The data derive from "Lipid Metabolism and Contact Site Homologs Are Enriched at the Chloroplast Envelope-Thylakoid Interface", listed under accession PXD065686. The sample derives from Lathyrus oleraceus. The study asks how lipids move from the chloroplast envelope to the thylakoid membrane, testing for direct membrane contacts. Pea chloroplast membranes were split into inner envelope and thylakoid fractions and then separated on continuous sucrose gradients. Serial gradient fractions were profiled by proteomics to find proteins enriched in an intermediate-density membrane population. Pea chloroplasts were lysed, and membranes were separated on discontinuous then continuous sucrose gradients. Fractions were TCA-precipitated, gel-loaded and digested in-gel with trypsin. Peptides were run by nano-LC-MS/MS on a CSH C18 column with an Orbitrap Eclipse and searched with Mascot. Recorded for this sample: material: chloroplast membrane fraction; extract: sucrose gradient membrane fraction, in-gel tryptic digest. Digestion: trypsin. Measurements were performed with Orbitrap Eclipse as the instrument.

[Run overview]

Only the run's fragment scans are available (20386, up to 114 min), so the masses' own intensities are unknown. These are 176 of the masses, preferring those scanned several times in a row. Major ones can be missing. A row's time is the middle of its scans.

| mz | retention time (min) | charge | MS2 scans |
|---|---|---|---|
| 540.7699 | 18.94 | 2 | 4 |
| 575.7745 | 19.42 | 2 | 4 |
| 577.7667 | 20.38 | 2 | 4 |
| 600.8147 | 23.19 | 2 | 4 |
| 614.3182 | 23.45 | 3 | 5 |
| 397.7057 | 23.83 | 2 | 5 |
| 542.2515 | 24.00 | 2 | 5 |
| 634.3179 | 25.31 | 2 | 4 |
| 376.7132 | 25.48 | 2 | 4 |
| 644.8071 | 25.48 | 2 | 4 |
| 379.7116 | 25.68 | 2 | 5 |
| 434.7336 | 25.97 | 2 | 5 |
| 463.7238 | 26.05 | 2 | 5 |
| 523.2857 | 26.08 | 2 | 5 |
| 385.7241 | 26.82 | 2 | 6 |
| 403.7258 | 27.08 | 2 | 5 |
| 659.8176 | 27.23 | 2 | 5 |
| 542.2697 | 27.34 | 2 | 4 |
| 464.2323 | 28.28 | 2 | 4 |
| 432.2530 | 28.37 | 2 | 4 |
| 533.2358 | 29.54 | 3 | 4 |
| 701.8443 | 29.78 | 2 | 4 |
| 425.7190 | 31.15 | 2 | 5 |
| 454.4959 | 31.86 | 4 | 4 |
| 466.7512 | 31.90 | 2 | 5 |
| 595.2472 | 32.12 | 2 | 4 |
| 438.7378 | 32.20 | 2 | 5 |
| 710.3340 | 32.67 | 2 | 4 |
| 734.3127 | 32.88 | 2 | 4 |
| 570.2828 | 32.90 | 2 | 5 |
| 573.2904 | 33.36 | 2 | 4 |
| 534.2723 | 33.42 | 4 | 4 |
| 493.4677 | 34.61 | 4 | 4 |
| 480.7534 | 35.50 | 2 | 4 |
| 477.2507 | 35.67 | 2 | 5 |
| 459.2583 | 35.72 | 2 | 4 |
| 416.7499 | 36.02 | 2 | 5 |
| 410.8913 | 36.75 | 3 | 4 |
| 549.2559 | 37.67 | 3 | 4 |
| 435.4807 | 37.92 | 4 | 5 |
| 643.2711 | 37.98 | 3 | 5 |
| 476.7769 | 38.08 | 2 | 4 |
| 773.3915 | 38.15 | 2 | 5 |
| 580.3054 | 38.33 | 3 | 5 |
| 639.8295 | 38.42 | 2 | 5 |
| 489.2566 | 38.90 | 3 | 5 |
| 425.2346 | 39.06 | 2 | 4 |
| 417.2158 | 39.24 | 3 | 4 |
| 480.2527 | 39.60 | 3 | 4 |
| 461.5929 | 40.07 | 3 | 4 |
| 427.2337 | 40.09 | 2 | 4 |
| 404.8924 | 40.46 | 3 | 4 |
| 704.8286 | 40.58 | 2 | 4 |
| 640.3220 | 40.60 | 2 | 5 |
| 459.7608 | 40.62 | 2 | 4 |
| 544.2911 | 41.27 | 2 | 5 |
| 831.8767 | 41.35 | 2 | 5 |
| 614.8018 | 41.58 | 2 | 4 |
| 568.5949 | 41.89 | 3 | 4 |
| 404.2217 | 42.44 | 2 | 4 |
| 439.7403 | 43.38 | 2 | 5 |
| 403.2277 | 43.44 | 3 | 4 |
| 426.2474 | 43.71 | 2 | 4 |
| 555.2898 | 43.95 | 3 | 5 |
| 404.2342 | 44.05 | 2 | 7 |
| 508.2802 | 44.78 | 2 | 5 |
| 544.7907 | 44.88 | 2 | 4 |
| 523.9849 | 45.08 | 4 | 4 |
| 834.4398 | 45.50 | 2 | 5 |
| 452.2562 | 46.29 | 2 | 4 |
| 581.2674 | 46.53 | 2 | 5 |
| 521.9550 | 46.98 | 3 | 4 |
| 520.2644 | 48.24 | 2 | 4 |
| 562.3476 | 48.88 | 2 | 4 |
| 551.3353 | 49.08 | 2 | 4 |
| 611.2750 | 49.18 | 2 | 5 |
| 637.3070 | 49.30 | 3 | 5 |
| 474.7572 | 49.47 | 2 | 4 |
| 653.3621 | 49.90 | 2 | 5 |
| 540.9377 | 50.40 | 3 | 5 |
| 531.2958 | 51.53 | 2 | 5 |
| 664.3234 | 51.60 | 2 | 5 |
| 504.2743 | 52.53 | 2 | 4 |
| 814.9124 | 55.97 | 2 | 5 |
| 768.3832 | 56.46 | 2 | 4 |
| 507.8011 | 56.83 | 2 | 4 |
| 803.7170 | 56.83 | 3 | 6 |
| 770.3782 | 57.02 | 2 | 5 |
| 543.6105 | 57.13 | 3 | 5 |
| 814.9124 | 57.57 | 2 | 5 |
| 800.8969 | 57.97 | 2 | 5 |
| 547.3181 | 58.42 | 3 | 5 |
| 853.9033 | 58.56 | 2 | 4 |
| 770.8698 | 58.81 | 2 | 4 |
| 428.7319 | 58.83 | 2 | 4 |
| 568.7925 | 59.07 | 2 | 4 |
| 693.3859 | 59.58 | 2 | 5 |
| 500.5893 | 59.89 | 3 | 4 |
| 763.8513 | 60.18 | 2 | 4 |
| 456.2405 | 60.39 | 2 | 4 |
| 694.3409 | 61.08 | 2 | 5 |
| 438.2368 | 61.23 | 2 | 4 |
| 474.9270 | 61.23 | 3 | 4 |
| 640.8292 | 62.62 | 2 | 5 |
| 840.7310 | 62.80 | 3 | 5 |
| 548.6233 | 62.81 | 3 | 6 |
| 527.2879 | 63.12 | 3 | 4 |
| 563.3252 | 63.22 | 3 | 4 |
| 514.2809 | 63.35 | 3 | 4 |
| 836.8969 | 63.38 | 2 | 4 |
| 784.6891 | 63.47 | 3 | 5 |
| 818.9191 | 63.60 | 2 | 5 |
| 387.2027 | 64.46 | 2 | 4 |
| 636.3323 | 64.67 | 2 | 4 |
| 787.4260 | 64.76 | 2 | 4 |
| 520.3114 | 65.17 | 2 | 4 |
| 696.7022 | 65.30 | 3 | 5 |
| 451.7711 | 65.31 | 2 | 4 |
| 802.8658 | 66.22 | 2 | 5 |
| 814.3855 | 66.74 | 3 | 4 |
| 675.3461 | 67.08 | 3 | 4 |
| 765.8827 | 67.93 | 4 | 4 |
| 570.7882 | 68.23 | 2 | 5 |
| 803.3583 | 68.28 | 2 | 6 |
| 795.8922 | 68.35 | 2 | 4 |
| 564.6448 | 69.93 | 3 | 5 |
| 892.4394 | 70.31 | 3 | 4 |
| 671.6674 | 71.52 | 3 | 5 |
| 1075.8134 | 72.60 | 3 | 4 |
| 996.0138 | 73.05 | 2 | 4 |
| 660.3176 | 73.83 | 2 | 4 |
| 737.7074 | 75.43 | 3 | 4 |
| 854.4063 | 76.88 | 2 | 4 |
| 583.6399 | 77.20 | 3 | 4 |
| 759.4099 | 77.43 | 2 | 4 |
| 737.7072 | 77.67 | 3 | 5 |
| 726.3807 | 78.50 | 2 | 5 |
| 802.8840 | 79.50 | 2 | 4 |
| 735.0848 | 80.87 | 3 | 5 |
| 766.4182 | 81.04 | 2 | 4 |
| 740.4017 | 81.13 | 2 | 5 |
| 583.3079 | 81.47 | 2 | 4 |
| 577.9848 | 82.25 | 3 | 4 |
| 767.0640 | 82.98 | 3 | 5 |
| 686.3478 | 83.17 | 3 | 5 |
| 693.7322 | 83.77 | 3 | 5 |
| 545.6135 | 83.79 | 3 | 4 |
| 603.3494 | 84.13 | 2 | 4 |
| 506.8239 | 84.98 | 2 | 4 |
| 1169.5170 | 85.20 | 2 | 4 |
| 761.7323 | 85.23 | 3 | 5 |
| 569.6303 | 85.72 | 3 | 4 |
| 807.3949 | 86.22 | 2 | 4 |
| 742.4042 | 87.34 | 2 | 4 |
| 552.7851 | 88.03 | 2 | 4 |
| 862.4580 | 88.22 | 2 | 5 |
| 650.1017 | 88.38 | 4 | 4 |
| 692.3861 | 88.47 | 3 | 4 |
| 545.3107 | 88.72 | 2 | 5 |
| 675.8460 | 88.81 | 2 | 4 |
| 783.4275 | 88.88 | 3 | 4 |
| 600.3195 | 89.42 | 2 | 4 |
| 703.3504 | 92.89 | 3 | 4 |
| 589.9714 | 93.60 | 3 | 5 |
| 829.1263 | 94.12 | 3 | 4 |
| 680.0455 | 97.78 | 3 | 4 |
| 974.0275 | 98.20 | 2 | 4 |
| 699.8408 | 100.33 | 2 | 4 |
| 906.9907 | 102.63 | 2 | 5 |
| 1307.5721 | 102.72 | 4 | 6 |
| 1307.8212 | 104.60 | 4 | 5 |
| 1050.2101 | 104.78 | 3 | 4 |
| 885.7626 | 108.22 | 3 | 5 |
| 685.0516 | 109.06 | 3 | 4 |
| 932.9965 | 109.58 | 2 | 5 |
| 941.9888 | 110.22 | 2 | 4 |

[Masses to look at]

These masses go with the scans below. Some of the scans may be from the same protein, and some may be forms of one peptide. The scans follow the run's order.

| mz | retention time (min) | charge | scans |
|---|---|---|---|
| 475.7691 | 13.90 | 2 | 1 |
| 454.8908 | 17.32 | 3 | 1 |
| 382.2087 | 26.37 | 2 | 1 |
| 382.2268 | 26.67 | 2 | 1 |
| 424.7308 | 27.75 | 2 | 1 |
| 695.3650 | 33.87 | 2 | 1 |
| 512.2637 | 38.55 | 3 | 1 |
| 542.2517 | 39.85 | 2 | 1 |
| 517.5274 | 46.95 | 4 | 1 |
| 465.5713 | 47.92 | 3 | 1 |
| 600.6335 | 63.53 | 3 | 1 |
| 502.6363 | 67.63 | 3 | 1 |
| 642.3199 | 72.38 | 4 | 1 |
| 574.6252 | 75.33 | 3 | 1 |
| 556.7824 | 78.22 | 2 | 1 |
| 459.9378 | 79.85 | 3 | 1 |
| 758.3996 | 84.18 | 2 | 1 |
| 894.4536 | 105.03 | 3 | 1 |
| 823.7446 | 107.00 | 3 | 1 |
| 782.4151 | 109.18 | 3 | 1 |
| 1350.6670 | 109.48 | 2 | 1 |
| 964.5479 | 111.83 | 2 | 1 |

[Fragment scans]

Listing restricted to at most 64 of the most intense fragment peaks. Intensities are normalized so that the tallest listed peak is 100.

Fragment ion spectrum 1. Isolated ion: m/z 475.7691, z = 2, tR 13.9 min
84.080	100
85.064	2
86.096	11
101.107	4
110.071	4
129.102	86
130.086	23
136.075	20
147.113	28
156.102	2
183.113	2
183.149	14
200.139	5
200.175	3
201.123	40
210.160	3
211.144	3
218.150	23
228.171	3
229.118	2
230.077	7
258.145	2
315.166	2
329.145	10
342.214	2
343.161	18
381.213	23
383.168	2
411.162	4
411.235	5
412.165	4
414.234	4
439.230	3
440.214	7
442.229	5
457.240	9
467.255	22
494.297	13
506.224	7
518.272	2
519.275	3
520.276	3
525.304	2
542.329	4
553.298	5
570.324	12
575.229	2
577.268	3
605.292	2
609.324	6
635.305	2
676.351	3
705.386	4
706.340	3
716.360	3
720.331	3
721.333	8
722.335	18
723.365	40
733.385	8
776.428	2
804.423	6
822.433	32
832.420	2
Leading candidate: KVNDIYAK
How sure: 0.99
Source protein: Uncharacterized protein (KIW84_054967, A0A9D5AJ66)
What each peak is: 84.080: immonium K-17; 86.096: immonium L/I; 101.107: a1; 129.102: y1-18; 130.086: y1-17; 136.075: immonium Y; 147.113: y1; 200.139: y2-18; 200.175: a2; 201.123: y2-17; 210.160: b2-18; 211.144: b2-17; 218.150: y2; 228.171: b2; 229.118: int(DI); 230.077: int(ND); 329.145: int(VND); 342.214: b3; 343.161: int(NDI); 381.213: y3; 439.230: b4-18; 440.214: b4-17; 442.229: int(VNDI); 457.240: b4; 467.255: p-17^2+; 494.297: y4; 506.224: int(NDIY); 542.329: a5; 553.298: b5-17; 570.324: b5; 609.324: y5; 706.340: y6-17; 716.360: b6-17; 723.365: y6; 733.385: b6; 776.428: a7; 804.423: b7; 822.433: y7

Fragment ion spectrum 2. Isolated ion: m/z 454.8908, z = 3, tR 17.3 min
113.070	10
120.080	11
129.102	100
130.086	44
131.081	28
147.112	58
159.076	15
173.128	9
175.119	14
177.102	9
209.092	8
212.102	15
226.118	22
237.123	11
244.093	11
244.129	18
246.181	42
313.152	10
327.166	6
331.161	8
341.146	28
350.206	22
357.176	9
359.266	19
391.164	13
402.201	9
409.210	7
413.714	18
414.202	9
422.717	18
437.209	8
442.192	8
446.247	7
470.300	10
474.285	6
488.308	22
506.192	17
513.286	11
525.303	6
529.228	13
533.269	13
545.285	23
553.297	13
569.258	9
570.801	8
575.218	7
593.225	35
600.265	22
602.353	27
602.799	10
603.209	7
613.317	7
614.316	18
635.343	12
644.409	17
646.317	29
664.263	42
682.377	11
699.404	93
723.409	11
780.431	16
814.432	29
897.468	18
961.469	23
Leading candidate: ASDKM(ox)DPNELVK
How sure: 0.99
Source protein: Phospho-2-dehydro-3-deoxyheptonate aldolase (KIW84_015708, A0A9D5BRX0)
What each peak is: 129.102: y1-18; 130.086: y1-17; 131.081: a2; 147.112: y1; 159.076: b2; 212.102: int(PN); 244.093: int(NE); 244.129: int(DK); 246.181: y2; 313.152: int(SDK-18); 331.161: int(SDK); 341.146: int(PNE); 350.206: y6^2+; 357.176: int(NEL); 359.266: y3; 391.164: int(DKM(ox)); 402.201: b4; 470.300: y4-18; 488.308: y4; 506.192: int(DKM(ox)D); 513.286: y9-64^2+; 545.285: y9^2+; 553.297: int(PNELV); 570.801: y10-64^2+; 600.265: b11-17^2+; 602.353: y5; 602.799: y10^2+; 614.316: y11-64^2+; 646.317: y11^2+; 664.263: b6; 682.377: y6-17; 699.404: y6; 814.432: y7; 897.468: y8-64; 961.469: y8

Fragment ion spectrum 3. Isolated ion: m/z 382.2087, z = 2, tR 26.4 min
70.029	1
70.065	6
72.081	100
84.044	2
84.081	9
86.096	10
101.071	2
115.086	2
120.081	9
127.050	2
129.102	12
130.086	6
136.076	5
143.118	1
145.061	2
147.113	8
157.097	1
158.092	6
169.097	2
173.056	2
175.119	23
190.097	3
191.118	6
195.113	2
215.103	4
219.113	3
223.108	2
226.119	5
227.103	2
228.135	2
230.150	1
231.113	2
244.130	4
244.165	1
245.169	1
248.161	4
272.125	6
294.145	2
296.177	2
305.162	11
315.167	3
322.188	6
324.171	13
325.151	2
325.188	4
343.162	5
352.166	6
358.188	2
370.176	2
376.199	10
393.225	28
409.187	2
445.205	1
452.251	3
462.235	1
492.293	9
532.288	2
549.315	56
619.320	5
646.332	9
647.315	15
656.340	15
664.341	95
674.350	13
Leading candidate: VN(deam)GVAFR
How sure: 0.99
Source protein: Protein TIC 22-like, chloroplastic (KIW84_071927, A0A9D4VM10)
What each peak is: 72.081: immonium V; 120.081: immonium F; 129.102: int(GV-28); 145.061: int(N(deam)G-28); 157.097: int(GV); 158.092: y1-17; 173.056: int(N(deam)G); 175.119: y1; 191.118: int(AF-28); 215.103: b2; 219.113: int(AF); 228.135: int(GVA); 244.130: a3; 272.125: b3; 305.162: y2-17; 322.188: y2; 343.162: int(N(deam)GVA); 376.199: y3-17; 393.225: y3; 492.293: y4; 532.288: y5-17; 549.315: y5; 647.315: y6-17; 664.341: y6

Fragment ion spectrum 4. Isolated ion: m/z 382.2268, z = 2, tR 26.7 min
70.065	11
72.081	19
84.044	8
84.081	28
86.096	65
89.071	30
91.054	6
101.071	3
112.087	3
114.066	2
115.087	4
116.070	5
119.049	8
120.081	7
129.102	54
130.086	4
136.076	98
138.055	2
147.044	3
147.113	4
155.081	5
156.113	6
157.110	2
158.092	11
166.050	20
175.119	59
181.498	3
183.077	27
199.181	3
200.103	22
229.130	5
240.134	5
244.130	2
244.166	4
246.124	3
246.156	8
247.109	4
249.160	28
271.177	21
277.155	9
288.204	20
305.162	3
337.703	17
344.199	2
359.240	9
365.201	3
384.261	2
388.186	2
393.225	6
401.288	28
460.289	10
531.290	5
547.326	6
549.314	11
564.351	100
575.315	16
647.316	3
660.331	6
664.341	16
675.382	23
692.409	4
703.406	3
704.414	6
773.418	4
Leading candidate: not identified

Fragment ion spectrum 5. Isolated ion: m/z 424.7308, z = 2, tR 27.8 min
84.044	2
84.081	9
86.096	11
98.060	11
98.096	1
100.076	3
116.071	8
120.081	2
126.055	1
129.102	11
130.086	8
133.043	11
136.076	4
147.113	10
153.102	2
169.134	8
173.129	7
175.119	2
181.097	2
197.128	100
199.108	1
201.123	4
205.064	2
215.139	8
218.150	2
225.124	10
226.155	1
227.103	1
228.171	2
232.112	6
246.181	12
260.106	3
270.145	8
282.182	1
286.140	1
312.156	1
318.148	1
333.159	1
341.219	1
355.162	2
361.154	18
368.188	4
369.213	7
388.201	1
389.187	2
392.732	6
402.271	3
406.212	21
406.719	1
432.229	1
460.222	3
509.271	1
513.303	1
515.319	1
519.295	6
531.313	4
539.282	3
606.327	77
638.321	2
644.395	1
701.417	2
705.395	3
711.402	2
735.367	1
Leading candidate: M(ox)GLEGVVK
How sure: 0.90
Source protein: Chromo domain-containing protein (KIW84_074082, A0A9D4ZWE5)
What each peak is: 84.044: immonium E-18; 84.081: immonium K-17; 86.096: immonium L/I; 129.102: y1-18; 130.086: y1-17; 147.113: y1; 205.064: b2; 228.171: y2-18; 246.181: y2; 318.148: b3; 392.732: p-64^2+; 402.271: y4; 513.303: y5-18; 531.313: y5; 539.282: b6-64; 644.395: y6; 701.417: y7

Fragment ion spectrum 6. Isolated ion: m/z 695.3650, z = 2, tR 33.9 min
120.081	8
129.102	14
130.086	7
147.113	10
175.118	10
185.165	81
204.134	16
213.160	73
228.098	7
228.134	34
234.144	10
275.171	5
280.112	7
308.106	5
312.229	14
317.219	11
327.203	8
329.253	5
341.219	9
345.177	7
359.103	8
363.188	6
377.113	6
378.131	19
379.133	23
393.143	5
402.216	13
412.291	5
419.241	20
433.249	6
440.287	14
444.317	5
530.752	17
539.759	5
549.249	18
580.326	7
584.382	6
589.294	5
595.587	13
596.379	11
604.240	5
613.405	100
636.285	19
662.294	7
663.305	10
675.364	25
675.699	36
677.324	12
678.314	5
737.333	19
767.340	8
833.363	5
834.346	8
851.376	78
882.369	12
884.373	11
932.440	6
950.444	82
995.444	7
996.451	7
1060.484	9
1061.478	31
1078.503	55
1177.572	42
Leading candidate: VLVQVNTSGEESK
How sure: 0.99
Source protein: Pyridoxal phosphate homeostasis protein (KIW84_054893, A0A9D4WWL6)
What each peak is: 129.102: y1-18; 130.086: y1-17; 147.113: y1; 185.165: a2; 213.160: b2; 228.134: int(VQ); 234.144: y2; 312.229: b3; 327.203: int(VQV); 341.219: int(LVQ); 345.177: y3-18; 363.188: y3; 412.291: a4; 440.287: b4; 530.752: y10-18^2+; 539.759: y10^2+; 549.249: y5; 589.294: y11^2+; 636.285: y6; 737.333: y7; 833.363: y8-18; 834.346: y8-17; 851.376: y8; 932.440: y9-18; 950.444: y9; 1060.484: y10-18; 1061.478: y10-17; 1078.503: y10; 1177.572: y11

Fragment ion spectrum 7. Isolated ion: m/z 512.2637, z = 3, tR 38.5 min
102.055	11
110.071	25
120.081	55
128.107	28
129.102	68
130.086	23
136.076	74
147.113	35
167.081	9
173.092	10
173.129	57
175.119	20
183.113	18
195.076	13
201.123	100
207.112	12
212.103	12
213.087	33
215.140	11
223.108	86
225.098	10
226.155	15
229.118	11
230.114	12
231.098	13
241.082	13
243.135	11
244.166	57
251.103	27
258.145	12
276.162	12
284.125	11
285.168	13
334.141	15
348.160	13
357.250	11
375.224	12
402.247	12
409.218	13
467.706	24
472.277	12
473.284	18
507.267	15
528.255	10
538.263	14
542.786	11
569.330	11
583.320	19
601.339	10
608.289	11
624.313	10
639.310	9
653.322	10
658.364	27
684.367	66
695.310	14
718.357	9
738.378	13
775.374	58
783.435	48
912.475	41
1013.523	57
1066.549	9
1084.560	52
Leading candidate: VTSYATEVTAHVEK
How sure: 0.99
Source protein: Uncharacterized protein (KIW84_030667, A0A9D4XT07)
What each peak is: 102.055: immonium E; 110.071: immonium H; 129.102: y1-18; 130.086: y1-17; 136.076: immonium Y; 147.113: y1; 173.092: int(AT); 173.129: a2; 183.113: b2-18; 201.123: b2; 213.087: int(TE-18); 223.108: int(SY-28); 229.118: int(EV); 231.098: int(TE); 251.103: int(SY); 258.145: y2-18; 375.224: y3; 409.218: int(VTAH); 507.267: y9^2+; 542.786: y10^2+; 583.320: y5; 624.313: y11^2+; 684.367: y6; 718.357: y13^2+; 783.435: y7; 912.475: y8; 1013.523: y9; 1066.549: y10-18; 1084.560: y10

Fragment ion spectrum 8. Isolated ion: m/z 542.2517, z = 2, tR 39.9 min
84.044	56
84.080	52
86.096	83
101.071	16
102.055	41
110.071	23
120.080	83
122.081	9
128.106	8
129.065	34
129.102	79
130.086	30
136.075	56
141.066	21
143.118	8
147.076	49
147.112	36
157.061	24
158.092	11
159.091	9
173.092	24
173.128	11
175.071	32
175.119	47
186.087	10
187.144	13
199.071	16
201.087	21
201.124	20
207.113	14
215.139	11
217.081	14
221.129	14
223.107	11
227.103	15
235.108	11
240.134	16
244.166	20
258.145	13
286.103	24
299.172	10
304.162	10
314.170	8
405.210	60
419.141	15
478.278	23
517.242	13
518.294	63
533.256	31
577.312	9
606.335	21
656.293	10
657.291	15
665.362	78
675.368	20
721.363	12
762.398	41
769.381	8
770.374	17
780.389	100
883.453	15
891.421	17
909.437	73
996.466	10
Leading candidate: SSEDFLTER
How sure: 0.99
Source protein: Uncharacterized protein (KIW84_054059, A0A9D5AHT6)
What each peak is: 84.044: immonium E-18; 86.096: immonium L/I; 102.055: immonium E; 120.080: immonium F; 147.076: a2; 157.061: b2-18; 158.092: y1-17; 175.071: b2; 175.119: y1; 187.144: int(LT-28); 199.071: int(SE-18); 215.139: int(LT); 217.081: int(SE); 286.103: b3-18; 304.162: y2; 405.210: y3; 419.141: b4; 518.294: y4; 665.362: y5; 780.389: y6; 891.421: y7-18; 909.437: y7; 996.466: y8

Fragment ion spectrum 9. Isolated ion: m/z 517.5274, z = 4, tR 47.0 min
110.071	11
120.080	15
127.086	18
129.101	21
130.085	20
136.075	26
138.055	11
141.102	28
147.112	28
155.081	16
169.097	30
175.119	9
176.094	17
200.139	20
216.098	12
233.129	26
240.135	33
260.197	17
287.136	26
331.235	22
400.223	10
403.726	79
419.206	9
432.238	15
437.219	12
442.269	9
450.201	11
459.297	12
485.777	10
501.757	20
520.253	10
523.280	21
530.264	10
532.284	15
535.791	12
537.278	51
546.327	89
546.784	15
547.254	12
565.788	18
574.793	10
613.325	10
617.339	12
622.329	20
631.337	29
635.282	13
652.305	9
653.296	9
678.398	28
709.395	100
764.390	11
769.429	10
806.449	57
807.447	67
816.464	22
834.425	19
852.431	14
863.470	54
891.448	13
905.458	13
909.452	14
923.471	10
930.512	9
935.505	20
Leading candidate: EAVHTDKAPAALGPYSQAIK
How sure: 0.98
Source protein: Uncharacterized protein (KIW84_054967, A0A9D5AJ66)
What each peak is: 110.071: immonium H; 130.085: y1-17; 136.075: immonium Y; 147.112: y1; 200.139: int(KA); 216.098: int(SQ); 240.135: int(APA); 260.197: y2; 287.136: int(SQA); 331.235: y3; 400.223: int(SQAI); 403.726: y7^2+; 419.206: b4-18; 432.238: y8^2+; 437.219: b4; 442.269: y4-17; 450.201: int(YSQA); 459.297: y4; 501.757: b10-18^2+; 520.253: b5-18; 537.278: b11-18^2+; 546.327: y5; 547.254: int(PYSQA); 622.329: b13-18^2+; 631.337: b13^2+; 635.282: b6-18; 653.296: b6; 709.395: y6; 806.449: y7; 807.447: y16-17^2+; 834.425: b8-18; 852.431: b8; 863.470: y8

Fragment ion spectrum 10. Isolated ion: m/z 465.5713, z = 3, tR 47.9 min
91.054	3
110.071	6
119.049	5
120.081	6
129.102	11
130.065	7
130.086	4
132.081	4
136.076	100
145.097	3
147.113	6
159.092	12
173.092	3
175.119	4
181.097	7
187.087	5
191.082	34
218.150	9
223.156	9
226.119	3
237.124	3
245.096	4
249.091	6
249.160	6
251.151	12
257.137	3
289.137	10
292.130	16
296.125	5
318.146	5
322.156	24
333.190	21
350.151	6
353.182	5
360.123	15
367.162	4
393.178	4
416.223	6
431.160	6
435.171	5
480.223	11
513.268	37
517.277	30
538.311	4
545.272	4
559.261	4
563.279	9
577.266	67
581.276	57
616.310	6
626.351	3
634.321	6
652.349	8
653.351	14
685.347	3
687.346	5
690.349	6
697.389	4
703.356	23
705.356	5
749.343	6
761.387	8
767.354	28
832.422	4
Leading candidate: ATYQVAALPM(ox)DAK
How sure: 0.99
Source protein: Uncharacterized protein (KIW84_054967, A0A9D5AJ66)
What each peak is: 129.102: y1-18; 130.086: y1-17; 136.076: immonium Y; 145.097: a2; 147.113: y1; 173.092: b2; 218.150: y2; 257.137: y5-64^2+; 289.137: y5^2+; 318.146: b3-18; 360.123: int(PM(ox)D); 393.178: int(TYQ); 431.160: int(PM(ox)DA); 513.268: y5-64; 545.272: b5-18; 559.261: y5-18; 563.279: b5; 577.266: y5; 616.310: b6-18; 626.351: y6-64; 634.321: b6; 687.346: b7-18; 690.349: y6; 697.389: y7-64; 705.356: b7; 761.387: y7; 832.422: y8

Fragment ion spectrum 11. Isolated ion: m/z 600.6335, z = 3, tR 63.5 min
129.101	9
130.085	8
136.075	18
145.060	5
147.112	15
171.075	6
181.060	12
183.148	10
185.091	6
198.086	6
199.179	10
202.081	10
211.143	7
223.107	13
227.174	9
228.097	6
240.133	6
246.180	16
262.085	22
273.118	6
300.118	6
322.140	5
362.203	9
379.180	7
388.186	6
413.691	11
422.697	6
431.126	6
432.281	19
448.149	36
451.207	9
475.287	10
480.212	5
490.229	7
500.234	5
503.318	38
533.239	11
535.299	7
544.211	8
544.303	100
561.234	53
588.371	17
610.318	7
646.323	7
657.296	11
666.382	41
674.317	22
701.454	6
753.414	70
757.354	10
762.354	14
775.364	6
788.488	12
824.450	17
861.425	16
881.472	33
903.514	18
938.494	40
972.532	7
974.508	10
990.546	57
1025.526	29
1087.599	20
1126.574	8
Leading candidate: NM(ox)GEILTSGGASYASVVK
How sure: 0.99
Source protein: Uncharacterized protein (KIW84_054967, A0A9D5AJ66)
What each peak is: 129.101: y1-18; 130.085: y1-17; 136.075: immonium Y; 145.060: int(SG); 147.112: y1; 198.086: b2-64; 199.179: int(IL-28); 202.081: int(SGG); 227.174: int(IL); 246.180: y2; 262.085: b2; 273.118: int(SGGA); 322.140: int(ASY); 431.126: b4-17; 432.281: y4; 448.149: b4; 503.318: y5; 533.239: a5; 544.211: b5-17; 561.234: b5; 610.318: b6-64; 646.323: a6; 657.296: b6-17; 666.382: y6; 674.317: b6; 753.414: y7; 757.354: b7-18; 775.364: b7; 824.450: y8; 881.472: y9; 938.494: y10; 1025.526: y11; 1126.574: y12
Further peaks fit a co-eluting peptide: LPSDSILLNTK [z=2] - 211.143: b2; 362.203: y3; 475.287: y4; 500.234: b5; 588.371: y5; 701.454: y6; 788.488: y7; 903.514: y8; 990.546: y9; 1087.599: y10

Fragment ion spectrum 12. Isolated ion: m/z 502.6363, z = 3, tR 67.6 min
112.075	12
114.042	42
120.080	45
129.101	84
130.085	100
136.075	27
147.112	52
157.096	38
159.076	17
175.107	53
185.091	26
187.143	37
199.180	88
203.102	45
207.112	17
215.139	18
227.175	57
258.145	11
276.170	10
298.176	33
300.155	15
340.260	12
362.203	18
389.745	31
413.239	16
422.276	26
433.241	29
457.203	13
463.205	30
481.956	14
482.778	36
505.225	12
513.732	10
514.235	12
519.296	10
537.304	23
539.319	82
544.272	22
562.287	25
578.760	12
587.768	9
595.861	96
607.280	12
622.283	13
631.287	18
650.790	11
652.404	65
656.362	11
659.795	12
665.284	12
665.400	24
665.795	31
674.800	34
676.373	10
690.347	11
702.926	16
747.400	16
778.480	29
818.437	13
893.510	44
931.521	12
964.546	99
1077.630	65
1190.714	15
Leading candidate: TTILLADLKDFKK
How sure: 0.99
Source protein: Uncharacterized protein (KIW84_054967, A0A9D5AJ66)
What each peak is: 120.080: immonium F; 129.101: y1-18; 130.085: y1-17; 147.112: y1; 175.107: a2; 185.091: b2-18; 187.143: int(TI-28); 199.180: int(IL-28); 203.102: b2; 215.139: int(TI); 227.175: int(IL); 276.170: int(FK); 298.176: b3-18; 300.155: int(LAD); 340.260: int(ILL); 389.745: y6^2+; 413.239: int(LLAD); 422.276: y3; 482.778: y8^2+; 519.296: y4-18; 537.304: y4; 539.319: y9^2+; 595.861: y10^2+; 652.404: y11^2+; 665.400: y5; 702.926: y12^2+; 778.480: y6; 893.510: y7; 964.546: y8; 1077.630: y9; 1190.714: y10

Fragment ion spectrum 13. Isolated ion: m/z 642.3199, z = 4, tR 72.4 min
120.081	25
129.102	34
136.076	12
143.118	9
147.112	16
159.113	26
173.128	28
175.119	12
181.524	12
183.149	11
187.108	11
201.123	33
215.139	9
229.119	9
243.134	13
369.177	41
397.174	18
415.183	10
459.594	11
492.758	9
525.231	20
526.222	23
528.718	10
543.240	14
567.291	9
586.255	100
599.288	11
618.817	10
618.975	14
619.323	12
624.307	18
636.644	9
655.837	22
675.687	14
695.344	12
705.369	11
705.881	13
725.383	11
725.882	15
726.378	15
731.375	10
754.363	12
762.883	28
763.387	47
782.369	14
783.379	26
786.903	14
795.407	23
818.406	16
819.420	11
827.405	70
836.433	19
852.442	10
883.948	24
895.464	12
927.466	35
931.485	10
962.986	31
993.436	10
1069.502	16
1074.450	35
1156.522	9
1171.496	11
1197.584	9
Leading candidate: QGDIEVASLEDVIKEM(ox)KENSTSK
How sure: 0.99
Source protein: Protein TIC 22-like, chloroplastic (KIW84_071927, A0A9D4VM10)
What each peak is: 129.102: y1-18; 147.112: y1; 397.174: b4-17; 415.183: int(GDIE); 525.231: b5-18; 526.222: b5-17; 543.240: b5; 567.291: y20^4+; 599.288: y10^2+; 624.307: b6-18; 655.837: y11^2+; 695.344: b7-18; 705.369: y12^2+; 754.363: y13-17^2+; 762.883: y13^2+; 763.387: y13^2+ isotope; 782.369: b8-18; 795.407: y14-64^2+; 818.406: y14-18^2+; 827.405: y14^2+; 883.948: y15^2+; 895.464: b9-18; 927.466: y16^2+; 962.986: y17^2+; 1069.502: y9; 1197.584: y10

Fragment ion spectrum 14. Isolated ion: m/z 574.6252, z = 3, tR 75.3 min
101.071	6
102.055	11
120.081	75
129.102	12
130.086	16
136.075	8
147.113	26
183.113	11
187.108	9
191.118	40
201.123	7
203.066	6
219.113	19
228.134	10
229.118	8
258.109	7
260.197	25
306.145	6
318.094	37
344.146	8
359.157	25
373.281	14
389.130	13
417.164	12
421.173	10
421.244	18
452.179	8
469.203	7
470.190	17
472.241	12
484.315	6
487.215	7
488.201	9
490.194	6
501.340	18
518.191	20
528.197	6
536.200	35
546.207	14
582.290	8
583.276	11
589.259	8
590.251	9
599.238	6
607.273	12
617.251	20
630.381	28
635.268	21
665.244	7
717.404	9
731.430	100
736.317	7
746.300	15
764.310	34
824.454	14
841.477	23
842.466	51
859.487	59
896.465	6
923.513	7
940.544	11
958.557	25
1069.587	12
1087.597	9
Leading candidate: FASDDVEVQTEQILK
How sure: 0.99
Source protein: Uncharacterized protein (KIW84_054967, A0A9D5AJ66)
What each peak is: 101.071: immonium Q; 102.055: immonium E; 120.081: immonium F; 129.102: y1-18; 130.086: y1-17; 147.113: y1; 191.118: a2; 201.123: int(VE-28); 203.066: int(SD); 219.113: b2; 228.134: int(VQ); 229.118: int(VE); 258.109: int(EQ); 260.197: y2; 306.145: b3; 318.094: int(SDD); 344.146: int(DVE); 359.157: int(QTE); 373.281: y3; 389.130: int(ASDD); 417.164: int(SDDV); 421.173: b4; 421.244: y7-18^2+; 472.241: int(TEQI); 484.315: y4-17; 487.215: int(QTEQ); 501.340: y4; 518.191: b5-18; 536.200: b5; 607.273: a6; 617.251: b6-18; 630.381: y5; 635.268: b6; 731.430: y6; 736.317: a7; 746.300: b7-18; 764.310: b7; 841.477: y7-18; 842.466: y7-17; 859.487: y7; 940.544: y8-18; 958.557: y8; 1069.587: y9-18; 1087.597: y9

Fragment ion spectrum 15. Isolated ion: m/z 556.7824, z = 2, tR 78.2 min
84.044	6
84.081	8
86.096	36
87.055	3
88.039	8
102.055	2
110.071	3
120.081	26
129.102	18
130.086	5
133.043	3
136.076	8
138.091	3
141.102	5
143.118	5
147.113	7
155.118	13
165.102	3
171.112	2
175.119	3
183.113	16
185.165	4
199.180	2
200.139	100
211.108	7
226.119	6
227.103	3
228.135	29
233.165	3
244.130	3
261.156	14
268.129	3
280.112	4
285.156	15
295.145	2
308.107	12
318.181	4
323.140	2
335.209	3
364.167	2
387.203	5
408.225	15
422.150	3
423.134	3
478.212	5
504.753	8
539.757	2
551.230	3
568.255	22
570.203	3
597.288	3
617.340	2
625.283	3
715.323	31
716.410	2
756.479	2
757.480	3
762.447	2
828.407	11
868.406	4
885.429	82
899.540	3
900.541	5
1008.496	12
Leading candidate: NLGLFC(cam)FNK
How sure: 0.99
Source protein: Protein TIC 22-like, chloroplastic (KIW84_071927, A0A9D4VM10)
What each peak is: 84.081: immonium K-17; 86.096: immonium L/I; 87.055: a1; 120.081: immonium F; 129.102: y1-18; 130.086: y1-17; 133.043: immonium C(cam); 143.118: int(LG-28); 147.113: y1; 171.112: int(LG); 200.139: a2; 211.108: b2-17; 228.135: b2; 244.130: y2-17; 261.156: y2; 268.129: b3-17; 280.112: int(FC(cam)-28); 285.156: b3; 308.107: int(FC(cam)); 318.181: int(GLF); 408.225: y3; 422.150: int(C(cam)FN); 478.212: int(GLFC(cam)); 551.230: y4-17; 568.255: y4; 715.323: y5; 828.407: y6; 868.406: y7-17; 885.429: y7

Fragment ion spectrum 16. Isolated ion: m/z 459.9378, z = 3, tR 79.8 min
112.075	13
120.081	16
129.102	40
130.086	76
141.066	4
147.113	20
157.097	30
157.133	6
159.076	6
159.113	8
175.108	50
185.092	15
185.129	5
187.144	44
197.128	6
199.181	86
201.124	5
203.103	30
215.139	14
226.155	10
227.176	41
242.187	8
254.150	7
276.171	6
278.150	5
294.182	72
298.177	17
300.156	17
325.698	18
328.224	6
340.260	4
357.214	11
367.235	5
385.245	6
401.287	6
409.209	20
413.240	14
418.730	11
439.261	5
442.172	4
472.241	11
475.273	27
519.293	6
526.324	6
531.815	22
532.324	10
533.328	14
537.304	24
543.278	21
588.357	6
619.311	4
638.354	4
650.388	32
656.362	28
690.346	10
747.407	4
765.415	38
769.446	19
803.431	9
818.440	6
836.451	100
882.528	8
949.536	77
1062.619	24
Against scan 12, this peptide measures about 128.10 Da lighter. The peaks in common include that scan's b2 and y1. Moved by the same mass, divided by the ion's charge: that scan's y3 to 294.182 (y2 here), y4 to 409.209 (y3 here), y5 to 537.304 (y4 here), y6 to 650.388 (y5 here), y6^2+ to 325.698 (y5^2+ here).
Leading candidate: TTILLADLKDFK
How sure: 0.99
Source protein: Uncharacterized protein (KIW84_054967, A0A9D5AJ66)
What each peak is: 120.081: immonium F; 129.102: y1-18; 130.086: y1-17; 147.113: y1; 157.133: int(LA-28); 175.108: a2; 185.092: b2-18; 185.129: int(LA); 187.144: int(TI-28); 197.128: int(TI-18); 199.181: int(IL-28); 203.103: b2; 215.139: int(TI); 227.176: int(IL); 242.187: int(LK); 276.171: y2-18; 294.182: y2; 298.177: b3-18; 300.156: int(LAD); 325.698: y5^2+; 328.224: int(TIL); 340.260: int(ILL); 357.214: int(DLK); 409.209: y3; 413.240: int(LLAD); 418.730: y7^2+; 472.241: int(DLKD); 475.273: y8^2+; 519.293: y4-18; 531.815: y9^2+; 537.304: y4; 588.357: y10^2+; 650.388: y5; 747.407: y6-18; 765.415: y6; 818.440: y7-18; 836.451: y7; 949.536: y8; 1062.619: y9

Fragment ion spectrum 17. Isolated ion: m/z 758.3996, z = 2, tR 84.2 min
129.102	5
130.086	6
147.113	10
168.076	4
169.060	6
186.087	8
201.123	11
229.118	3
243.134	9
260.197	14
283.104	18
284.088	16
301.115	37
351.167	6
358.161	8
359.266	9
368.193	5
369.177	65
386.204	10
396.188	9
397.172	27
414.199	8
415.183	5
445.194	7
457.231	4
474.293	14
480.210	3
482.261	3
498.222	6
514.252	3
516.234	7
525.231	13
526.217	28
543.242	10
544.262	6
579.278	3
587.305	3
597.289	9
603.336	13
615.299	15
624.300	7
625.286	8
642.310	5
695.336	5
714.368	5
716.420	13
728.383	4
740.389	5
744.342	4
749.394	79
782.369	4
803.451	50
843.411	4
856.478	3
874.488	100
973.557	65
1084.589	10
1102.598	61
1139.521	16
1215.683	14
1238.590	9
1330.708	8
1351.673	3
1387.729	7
Leading candidate: QGDIEVASLEDVIK
How sure: 0.99
Source protein: Protein TIC 22-like, chloroplastic (KIW84_071927, A0A9D4VM10)
What each peak is: 129.102: y1-18; 130.086: y1-17; 147.113: y1; 168.076: b2-18; 169.060: b2-17; 186.087: b2; 201.123: int(SL); 229.118: int(DI); 243.134: int(IE); 260.197: y2; 283.104: b3-18; 284.088: b3-17; 301.115: b3; 358.161: int(DIE); 359.266: y3; 386.204: a4; 396.188: b4-18; 397.172: b4-17; 414.199: b4; 415.183: int(GDIE); 445.194: int(SLED); 457.231: int(DIEV); 474.293: y4; 525.231: b5-18; 526.217: b5-17; 543.242: b5; 603.336: y5; 624.300: b6-18; 625.286: b6-17; 642.310: b6; 695.336: b7-18; 716.420: y6; 749.394: p-18^2+; 782.369: b8-18; 803.451: y7; 856.478: y8-18; 874.488: y8; 973.557: y9; 1084.589: y10-18; 1102.598: y10; 1139.521: b11-18; 1215.683: y11; 1238.590: b12-18; 1330.708: y12; 1351.673: b13-18; 1387.729: y13

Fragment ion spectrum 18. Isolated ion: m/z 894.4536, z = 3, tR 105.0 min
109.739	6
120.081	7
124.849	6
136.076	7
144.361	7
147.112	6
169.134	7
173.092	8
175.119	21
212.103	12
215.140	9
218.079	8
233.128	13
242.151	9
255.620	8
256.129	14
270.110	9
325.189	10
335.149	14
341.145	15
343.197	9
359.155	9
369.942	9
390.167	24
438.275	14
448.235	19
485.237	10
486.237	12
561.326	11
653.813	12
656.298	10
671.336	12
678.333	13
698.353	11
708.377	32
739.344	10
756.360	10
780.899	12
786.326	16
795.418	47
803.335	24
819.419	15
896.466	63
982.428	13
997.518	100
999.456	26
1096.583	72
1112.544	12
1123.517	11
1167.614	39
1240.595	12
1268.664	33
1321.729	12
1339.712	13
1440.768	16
Leading candidate: LENQGNM(ox)PVLQTATAVTTSFLIC(cam)R as its M+1 isotope
How sure: 0.99
Source protein: Membrane protein YjcL (KIW84_012683, A0A9D5GX39)
What each peak is: 120.081: immonium F; 173.092: int(TA); 175.119: y1; 215.140: a2; 242.151: int(LQ); 325.189: int(LQT-18); 335.149: y2; 343.197: int(LQT); 448.235: y3; 485.237: b4; 561.326: y4; 656.298: b6; 708.377: y5; 795.418: y6; 803.335: b7; 896.466: y7; 982.428: b9-17; 997.518: y8; 999.456: b9; 1096.583: y9; 1112.544: b10; 1167.614: y10; 1240.595: b11; 1268.664: y11; 1339.712: y12; 1440.768: y13

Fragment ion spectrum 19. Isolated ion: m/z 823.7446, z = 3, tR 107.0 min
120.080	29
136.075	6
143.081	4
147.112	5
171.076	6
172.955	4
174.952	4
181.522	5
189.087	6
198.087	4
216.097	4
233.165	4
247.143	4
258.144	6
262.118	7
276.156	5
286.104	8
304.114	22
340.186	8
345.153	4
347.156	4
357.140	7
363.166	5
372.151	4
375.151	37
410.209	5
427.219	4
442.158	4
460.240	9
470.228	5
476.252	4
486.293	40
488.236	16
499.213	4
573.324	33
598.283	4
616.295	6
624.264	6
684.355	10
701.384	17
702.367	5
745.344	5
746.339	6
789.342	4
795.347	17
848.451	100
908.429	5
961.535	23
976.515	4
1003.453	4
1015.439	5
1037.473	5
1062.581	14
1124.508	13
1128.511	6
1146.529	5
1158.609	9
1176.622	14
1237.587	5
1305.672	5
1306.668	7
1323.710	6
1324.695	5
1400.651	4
Leading candidate: STDAIQENSSLFNTIFQSPLEK
How sure: 0.99
Source protein: Chalcone-flavonone isomerase family protein (KIW84_010063, A0A9D5BDS0)
What each peak is: 120.080: immonium F; 147.112: y1; 171.076: b2-18; 189.087: b2; 198.087: int(NT-18); 216.097: int(NT); 258.144: y2-18; 262.118: int(FN); 276.156: y2; 286.104: b3-18; 304.114: b3; 340.186: int(PLE); 347.156: a4; 357.140: b4-18; 363.166: int(FNT); 372.151: int(QEN); 375.151: b4; 427.219: int(SPLE); 460.240: a5; 470.228: b5-18; 476.252: int(LFNT); 486.293: y4; 488.236: b5; 573.324: y5; 598.283: b6-18; 616.295: b6; 684.355: y6-17; 701.384: y6; 745.344: b7; 848.451: y7; 961.535: y8; 1015.439: b10-18; 1062.581: y9; 1128.511: b11-18; 1146.529: b11; 1158.609: y10-18; 1176.622: y10; 1305.672: y11-18; 1306.668: y11-17

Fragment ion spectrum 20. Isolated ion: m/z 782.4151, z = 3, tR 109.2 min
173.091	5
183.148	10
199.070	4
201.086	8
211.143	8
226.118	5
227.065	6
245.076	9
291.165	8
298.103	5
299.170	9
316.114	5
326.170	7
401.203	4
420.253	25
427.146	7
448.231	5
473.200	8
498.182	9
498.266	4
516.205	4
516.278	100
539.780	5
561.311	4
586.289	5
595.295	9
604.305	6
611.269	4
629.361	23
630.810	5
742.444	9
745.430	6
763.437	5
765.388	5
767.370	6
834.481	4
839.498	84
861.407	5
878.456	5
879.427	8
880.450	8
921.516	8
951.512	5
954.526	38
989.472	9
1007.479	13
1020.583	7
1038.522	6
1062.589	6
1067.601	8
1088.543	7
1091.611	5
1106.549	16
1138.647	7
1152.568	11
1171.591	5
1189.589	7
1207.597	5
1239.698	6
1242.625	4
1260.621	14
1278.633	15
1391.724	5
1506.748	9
Leading candidate: EDAEALLHQVTAIDPLLPQGSK
How sure: 0.99
Source protein: Protein TIC 22-like, chloroplastic (KIW84_071927, A0A9D4VM10)
What each peak is: 173.091: int(TA); 183.148: int(PL-28); 201.086: int(AE); 211.143: int(PL); 226.118: int(PQ); 227.065: b2-18; 245.076: b2; 291.165: y3; 298.103: b3-18; 316.114: b3; 326.170: int(IDP); 401.203: int(TAID); 420.253: y8^2+; 427.146: b4-18; 498.182: b5-18; 498.266: y5-18; 516.278: y5; 561.311: y11-17^2+; 595.295: b11-18^2+; 604.305: b11^2+; 611.269: b6-18; 629.361: y6; 630.810: b12-18^2+; 742.444: y7; 839.498: y8; 861.407: b8-18; 879.427: b8; 954.526: y9; 989.472: b9-18; 1007.479: b9; 1067.601: y10; 1088.543: b10-18; 1106.549: b10; 1138.647: y11; 1189.589: b11-18; 1207.597: b11; 1239.698: y12; 1260.621: b12-18; 1278.633: b12; 1391.724: b13; 1506.748: b14

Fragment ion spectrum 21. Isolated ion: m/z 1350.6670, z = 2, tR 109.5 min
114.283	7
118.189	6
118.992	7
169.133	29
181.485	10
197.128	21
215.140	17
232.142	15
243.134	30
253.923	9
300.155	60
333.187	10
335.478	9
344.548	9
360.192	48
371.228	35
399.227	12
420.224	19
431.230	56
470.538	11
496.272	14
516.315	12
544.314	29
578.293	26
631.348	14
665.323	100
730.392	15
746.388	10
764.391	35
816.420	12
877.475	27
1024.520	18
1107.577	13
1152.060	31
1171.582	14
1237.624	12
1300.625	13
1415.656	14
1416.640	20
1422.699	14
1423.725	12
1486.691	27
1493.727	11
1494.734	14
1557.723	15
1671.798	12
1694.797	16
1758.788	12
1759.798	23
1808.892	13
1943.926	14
Leading candidate: LEGVPVYALSNAADEFM(ox)LVSGTSTGR
How sure: 0.99
Source protein: Protein TIC 22-like, chloroplastic (KIW84_071927, A0A9D4VM10)
What each peak is: 169.133: int(VP-28); 197.128: int(VP); 215.140: a2; 232.142: y2; 243.134: b2; 300.155: b3; 333.187: y3; 360.192: int(PVY); 371.228: a4; 399.227: b4; 420.224: y4; 431.230: int(PVYA); 496.272: b5; 544.314: int(PVYAL); 578.293: y6; 631.348: int(PVYALS); 665.323: y7; 746.388: y8-18; 764.391: y8; 877.475: y9; 1024.520: y10; 1107.577: y11-64; 1171.582: y11; 1300.625: y12; 1415.656: y13; 1422.699: y14-64; 1486.691: y14; 1493.727: y15-64; 1494.734: y15-64 isotope; 1557.723: y15; 1671.798: y16; 1694.797: y17-64; 1758.788: y17; 1759.798: y17 isotope

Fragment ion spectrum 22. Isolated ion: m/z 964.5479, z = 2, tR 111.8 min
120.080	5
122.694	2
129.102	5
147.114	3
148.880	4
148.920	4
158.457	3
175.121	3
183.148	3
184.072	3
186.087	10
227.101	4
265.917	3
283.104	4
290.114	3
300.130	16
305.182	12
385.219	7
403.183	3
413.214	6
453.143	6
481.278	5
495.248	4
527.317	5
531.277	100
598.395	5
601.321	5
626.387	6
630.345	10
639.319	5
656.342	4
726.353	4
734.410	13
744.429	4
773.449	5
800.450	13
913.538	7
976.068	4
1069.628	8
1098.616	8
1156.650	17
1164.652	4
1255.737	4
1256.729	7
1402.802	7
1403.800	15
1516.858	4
Leading candidate: ANNLLFVSGVLGLVPETGK
How sure: 0.99
Source protein: Uncharacterized protein (KIW84_054967, A0A9D5AJ66)
What each peak is: 120.080: immonium F; 129.102: y1-18; 147.114: y1; 186.087: b2; 227.101: int(PE); 283.104: b3-17; 300.130: b3; 305.182: y3; 385.219: a4; 413.214: b4; 531.277: y5; 630.345: y6; 656.342: b6-17; 800.450: y8; 913.538: y9; 1069.628: y11; 1156.650: y12; 1255.737: y13; 1402.802: y14

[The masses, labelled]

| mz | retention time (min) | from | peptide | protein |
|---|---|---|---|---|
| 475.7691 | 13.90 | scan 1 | KVNDIYAK | Uncharacterized protein (A0A9D5AJ66) |
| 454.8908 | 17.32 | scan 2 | ASDKM(ox)DPNELVK | Phospho-2-dehydro-3-deoxyheptonate aldolase (A0A9D5BRX0) |
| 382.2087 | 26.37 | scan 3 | VN(deam)GVAFR | Protein TIC 22-like, chloroplastic (A0A9D4VM10) |
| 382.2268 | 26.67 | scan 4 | unlabelled | - |
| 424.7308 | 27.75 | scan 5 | M(ox)GLEGVVK | Chromo domain-containing protein (A0A9D4ZWE5) |
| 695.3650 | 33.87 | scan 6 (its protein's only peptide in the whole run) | VLVQVNTSGEESK | Pyridoxal phosphate homeostasis protein (A0A9D4WWL6) (rests on one peptide) |
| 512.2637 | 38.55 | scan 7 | VTSYATEVTAHVEK | Uncharacterized protein (A0A9D4XT07) |
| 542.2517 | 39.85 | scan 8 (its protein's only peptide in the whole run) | SSEDFLTER | Uncharacterized protein (A0A9D5AHT6) (rests on one peptide) |
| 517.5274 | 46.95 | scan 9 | EAVHTDKAPAALGPYSQAIK | Uncharacterized protein (A0A9D5AJ66) |
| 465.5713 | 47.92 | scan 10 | ATYQVAALPM(ox)DAK | Uncharacterized protein (A0A9D5AJ66) |
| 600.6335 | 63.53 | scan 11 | NM(ox)GEILTSGGASYASVVK | Uncharacterized protein (A0A9D5AJ66) |
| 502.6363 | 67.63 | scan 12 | TTILLADLKDFKK | Uncharacterized protein (A0A9D5AJ66) |
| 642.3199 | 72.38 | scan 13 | QGDIEVASLEDVIKEM(ox)KENSTSK | Protein TIC 22-like, chloroplastic (A0A9D4VM10) |
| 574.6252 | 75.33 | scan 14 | FASDDVEVQTEQILK | Uncharacterized protein (A0A9D5AJ66) |
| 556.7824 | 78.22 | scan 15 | NLGLFC(cam)FNK | Protein TIC 22-like, chloroplastic (A0A9D4VM10) |
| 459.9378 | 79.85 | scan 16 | TTILLADLKDFK | Uncharacterized protein (A0A9D5AJ66) |
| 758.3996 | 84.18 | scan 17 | QGDIEVASLEDVIK | Protein TIC 22-like, chloroplastic (A0A9D4VM10) |
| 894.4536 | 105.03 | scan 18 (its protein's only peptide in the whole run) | LENQGNM(ox)PVLQTATAVTTSFLIC(cam)R as its M+1 isotope | Membrane protein YjcL (A0A9D5GX39) (rests on one peptide) |
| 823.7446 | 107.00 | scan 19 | STDAIQENSSLFNTIFQSPLEK | Chalcone-flavonone isomerase family protein (A0A9D5BDS0) |
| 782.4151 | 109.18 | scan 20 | EDAEALLHQVTAIDPLLPQGSK | Protein TIC 22-like, chloroplastic (A0A9D4VM10) |
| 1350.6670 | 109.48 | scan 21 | LEGVPVYALSNAADEFM(ox)LVSGTSTGR | Protein TIC 22-like, chloroplastic (A0A9D4VM10) |
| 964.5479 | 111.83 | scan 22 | ANNLLFVSGVLGLVPETGK | Uncharacterized protein (A0A9D5AJ66) |

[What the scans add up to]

- Scans 1, 9, 10, 11, 12, 14, 16 and 22: 8 peptides of Uncharacterized protein (KIW84_054967, A0A9D5AJ66). These scans cover residues 65-156 and 166-178 of its 187 residues.
- Scans 3, 13, 15, 17, 20 and 21: 6 peptides of Protein TIC 22-like, chloroplastic (KIW84_071927, A0A9D4VM10). These scans cover residues 78-134, 148-154 and 229-251 of its 273 residues.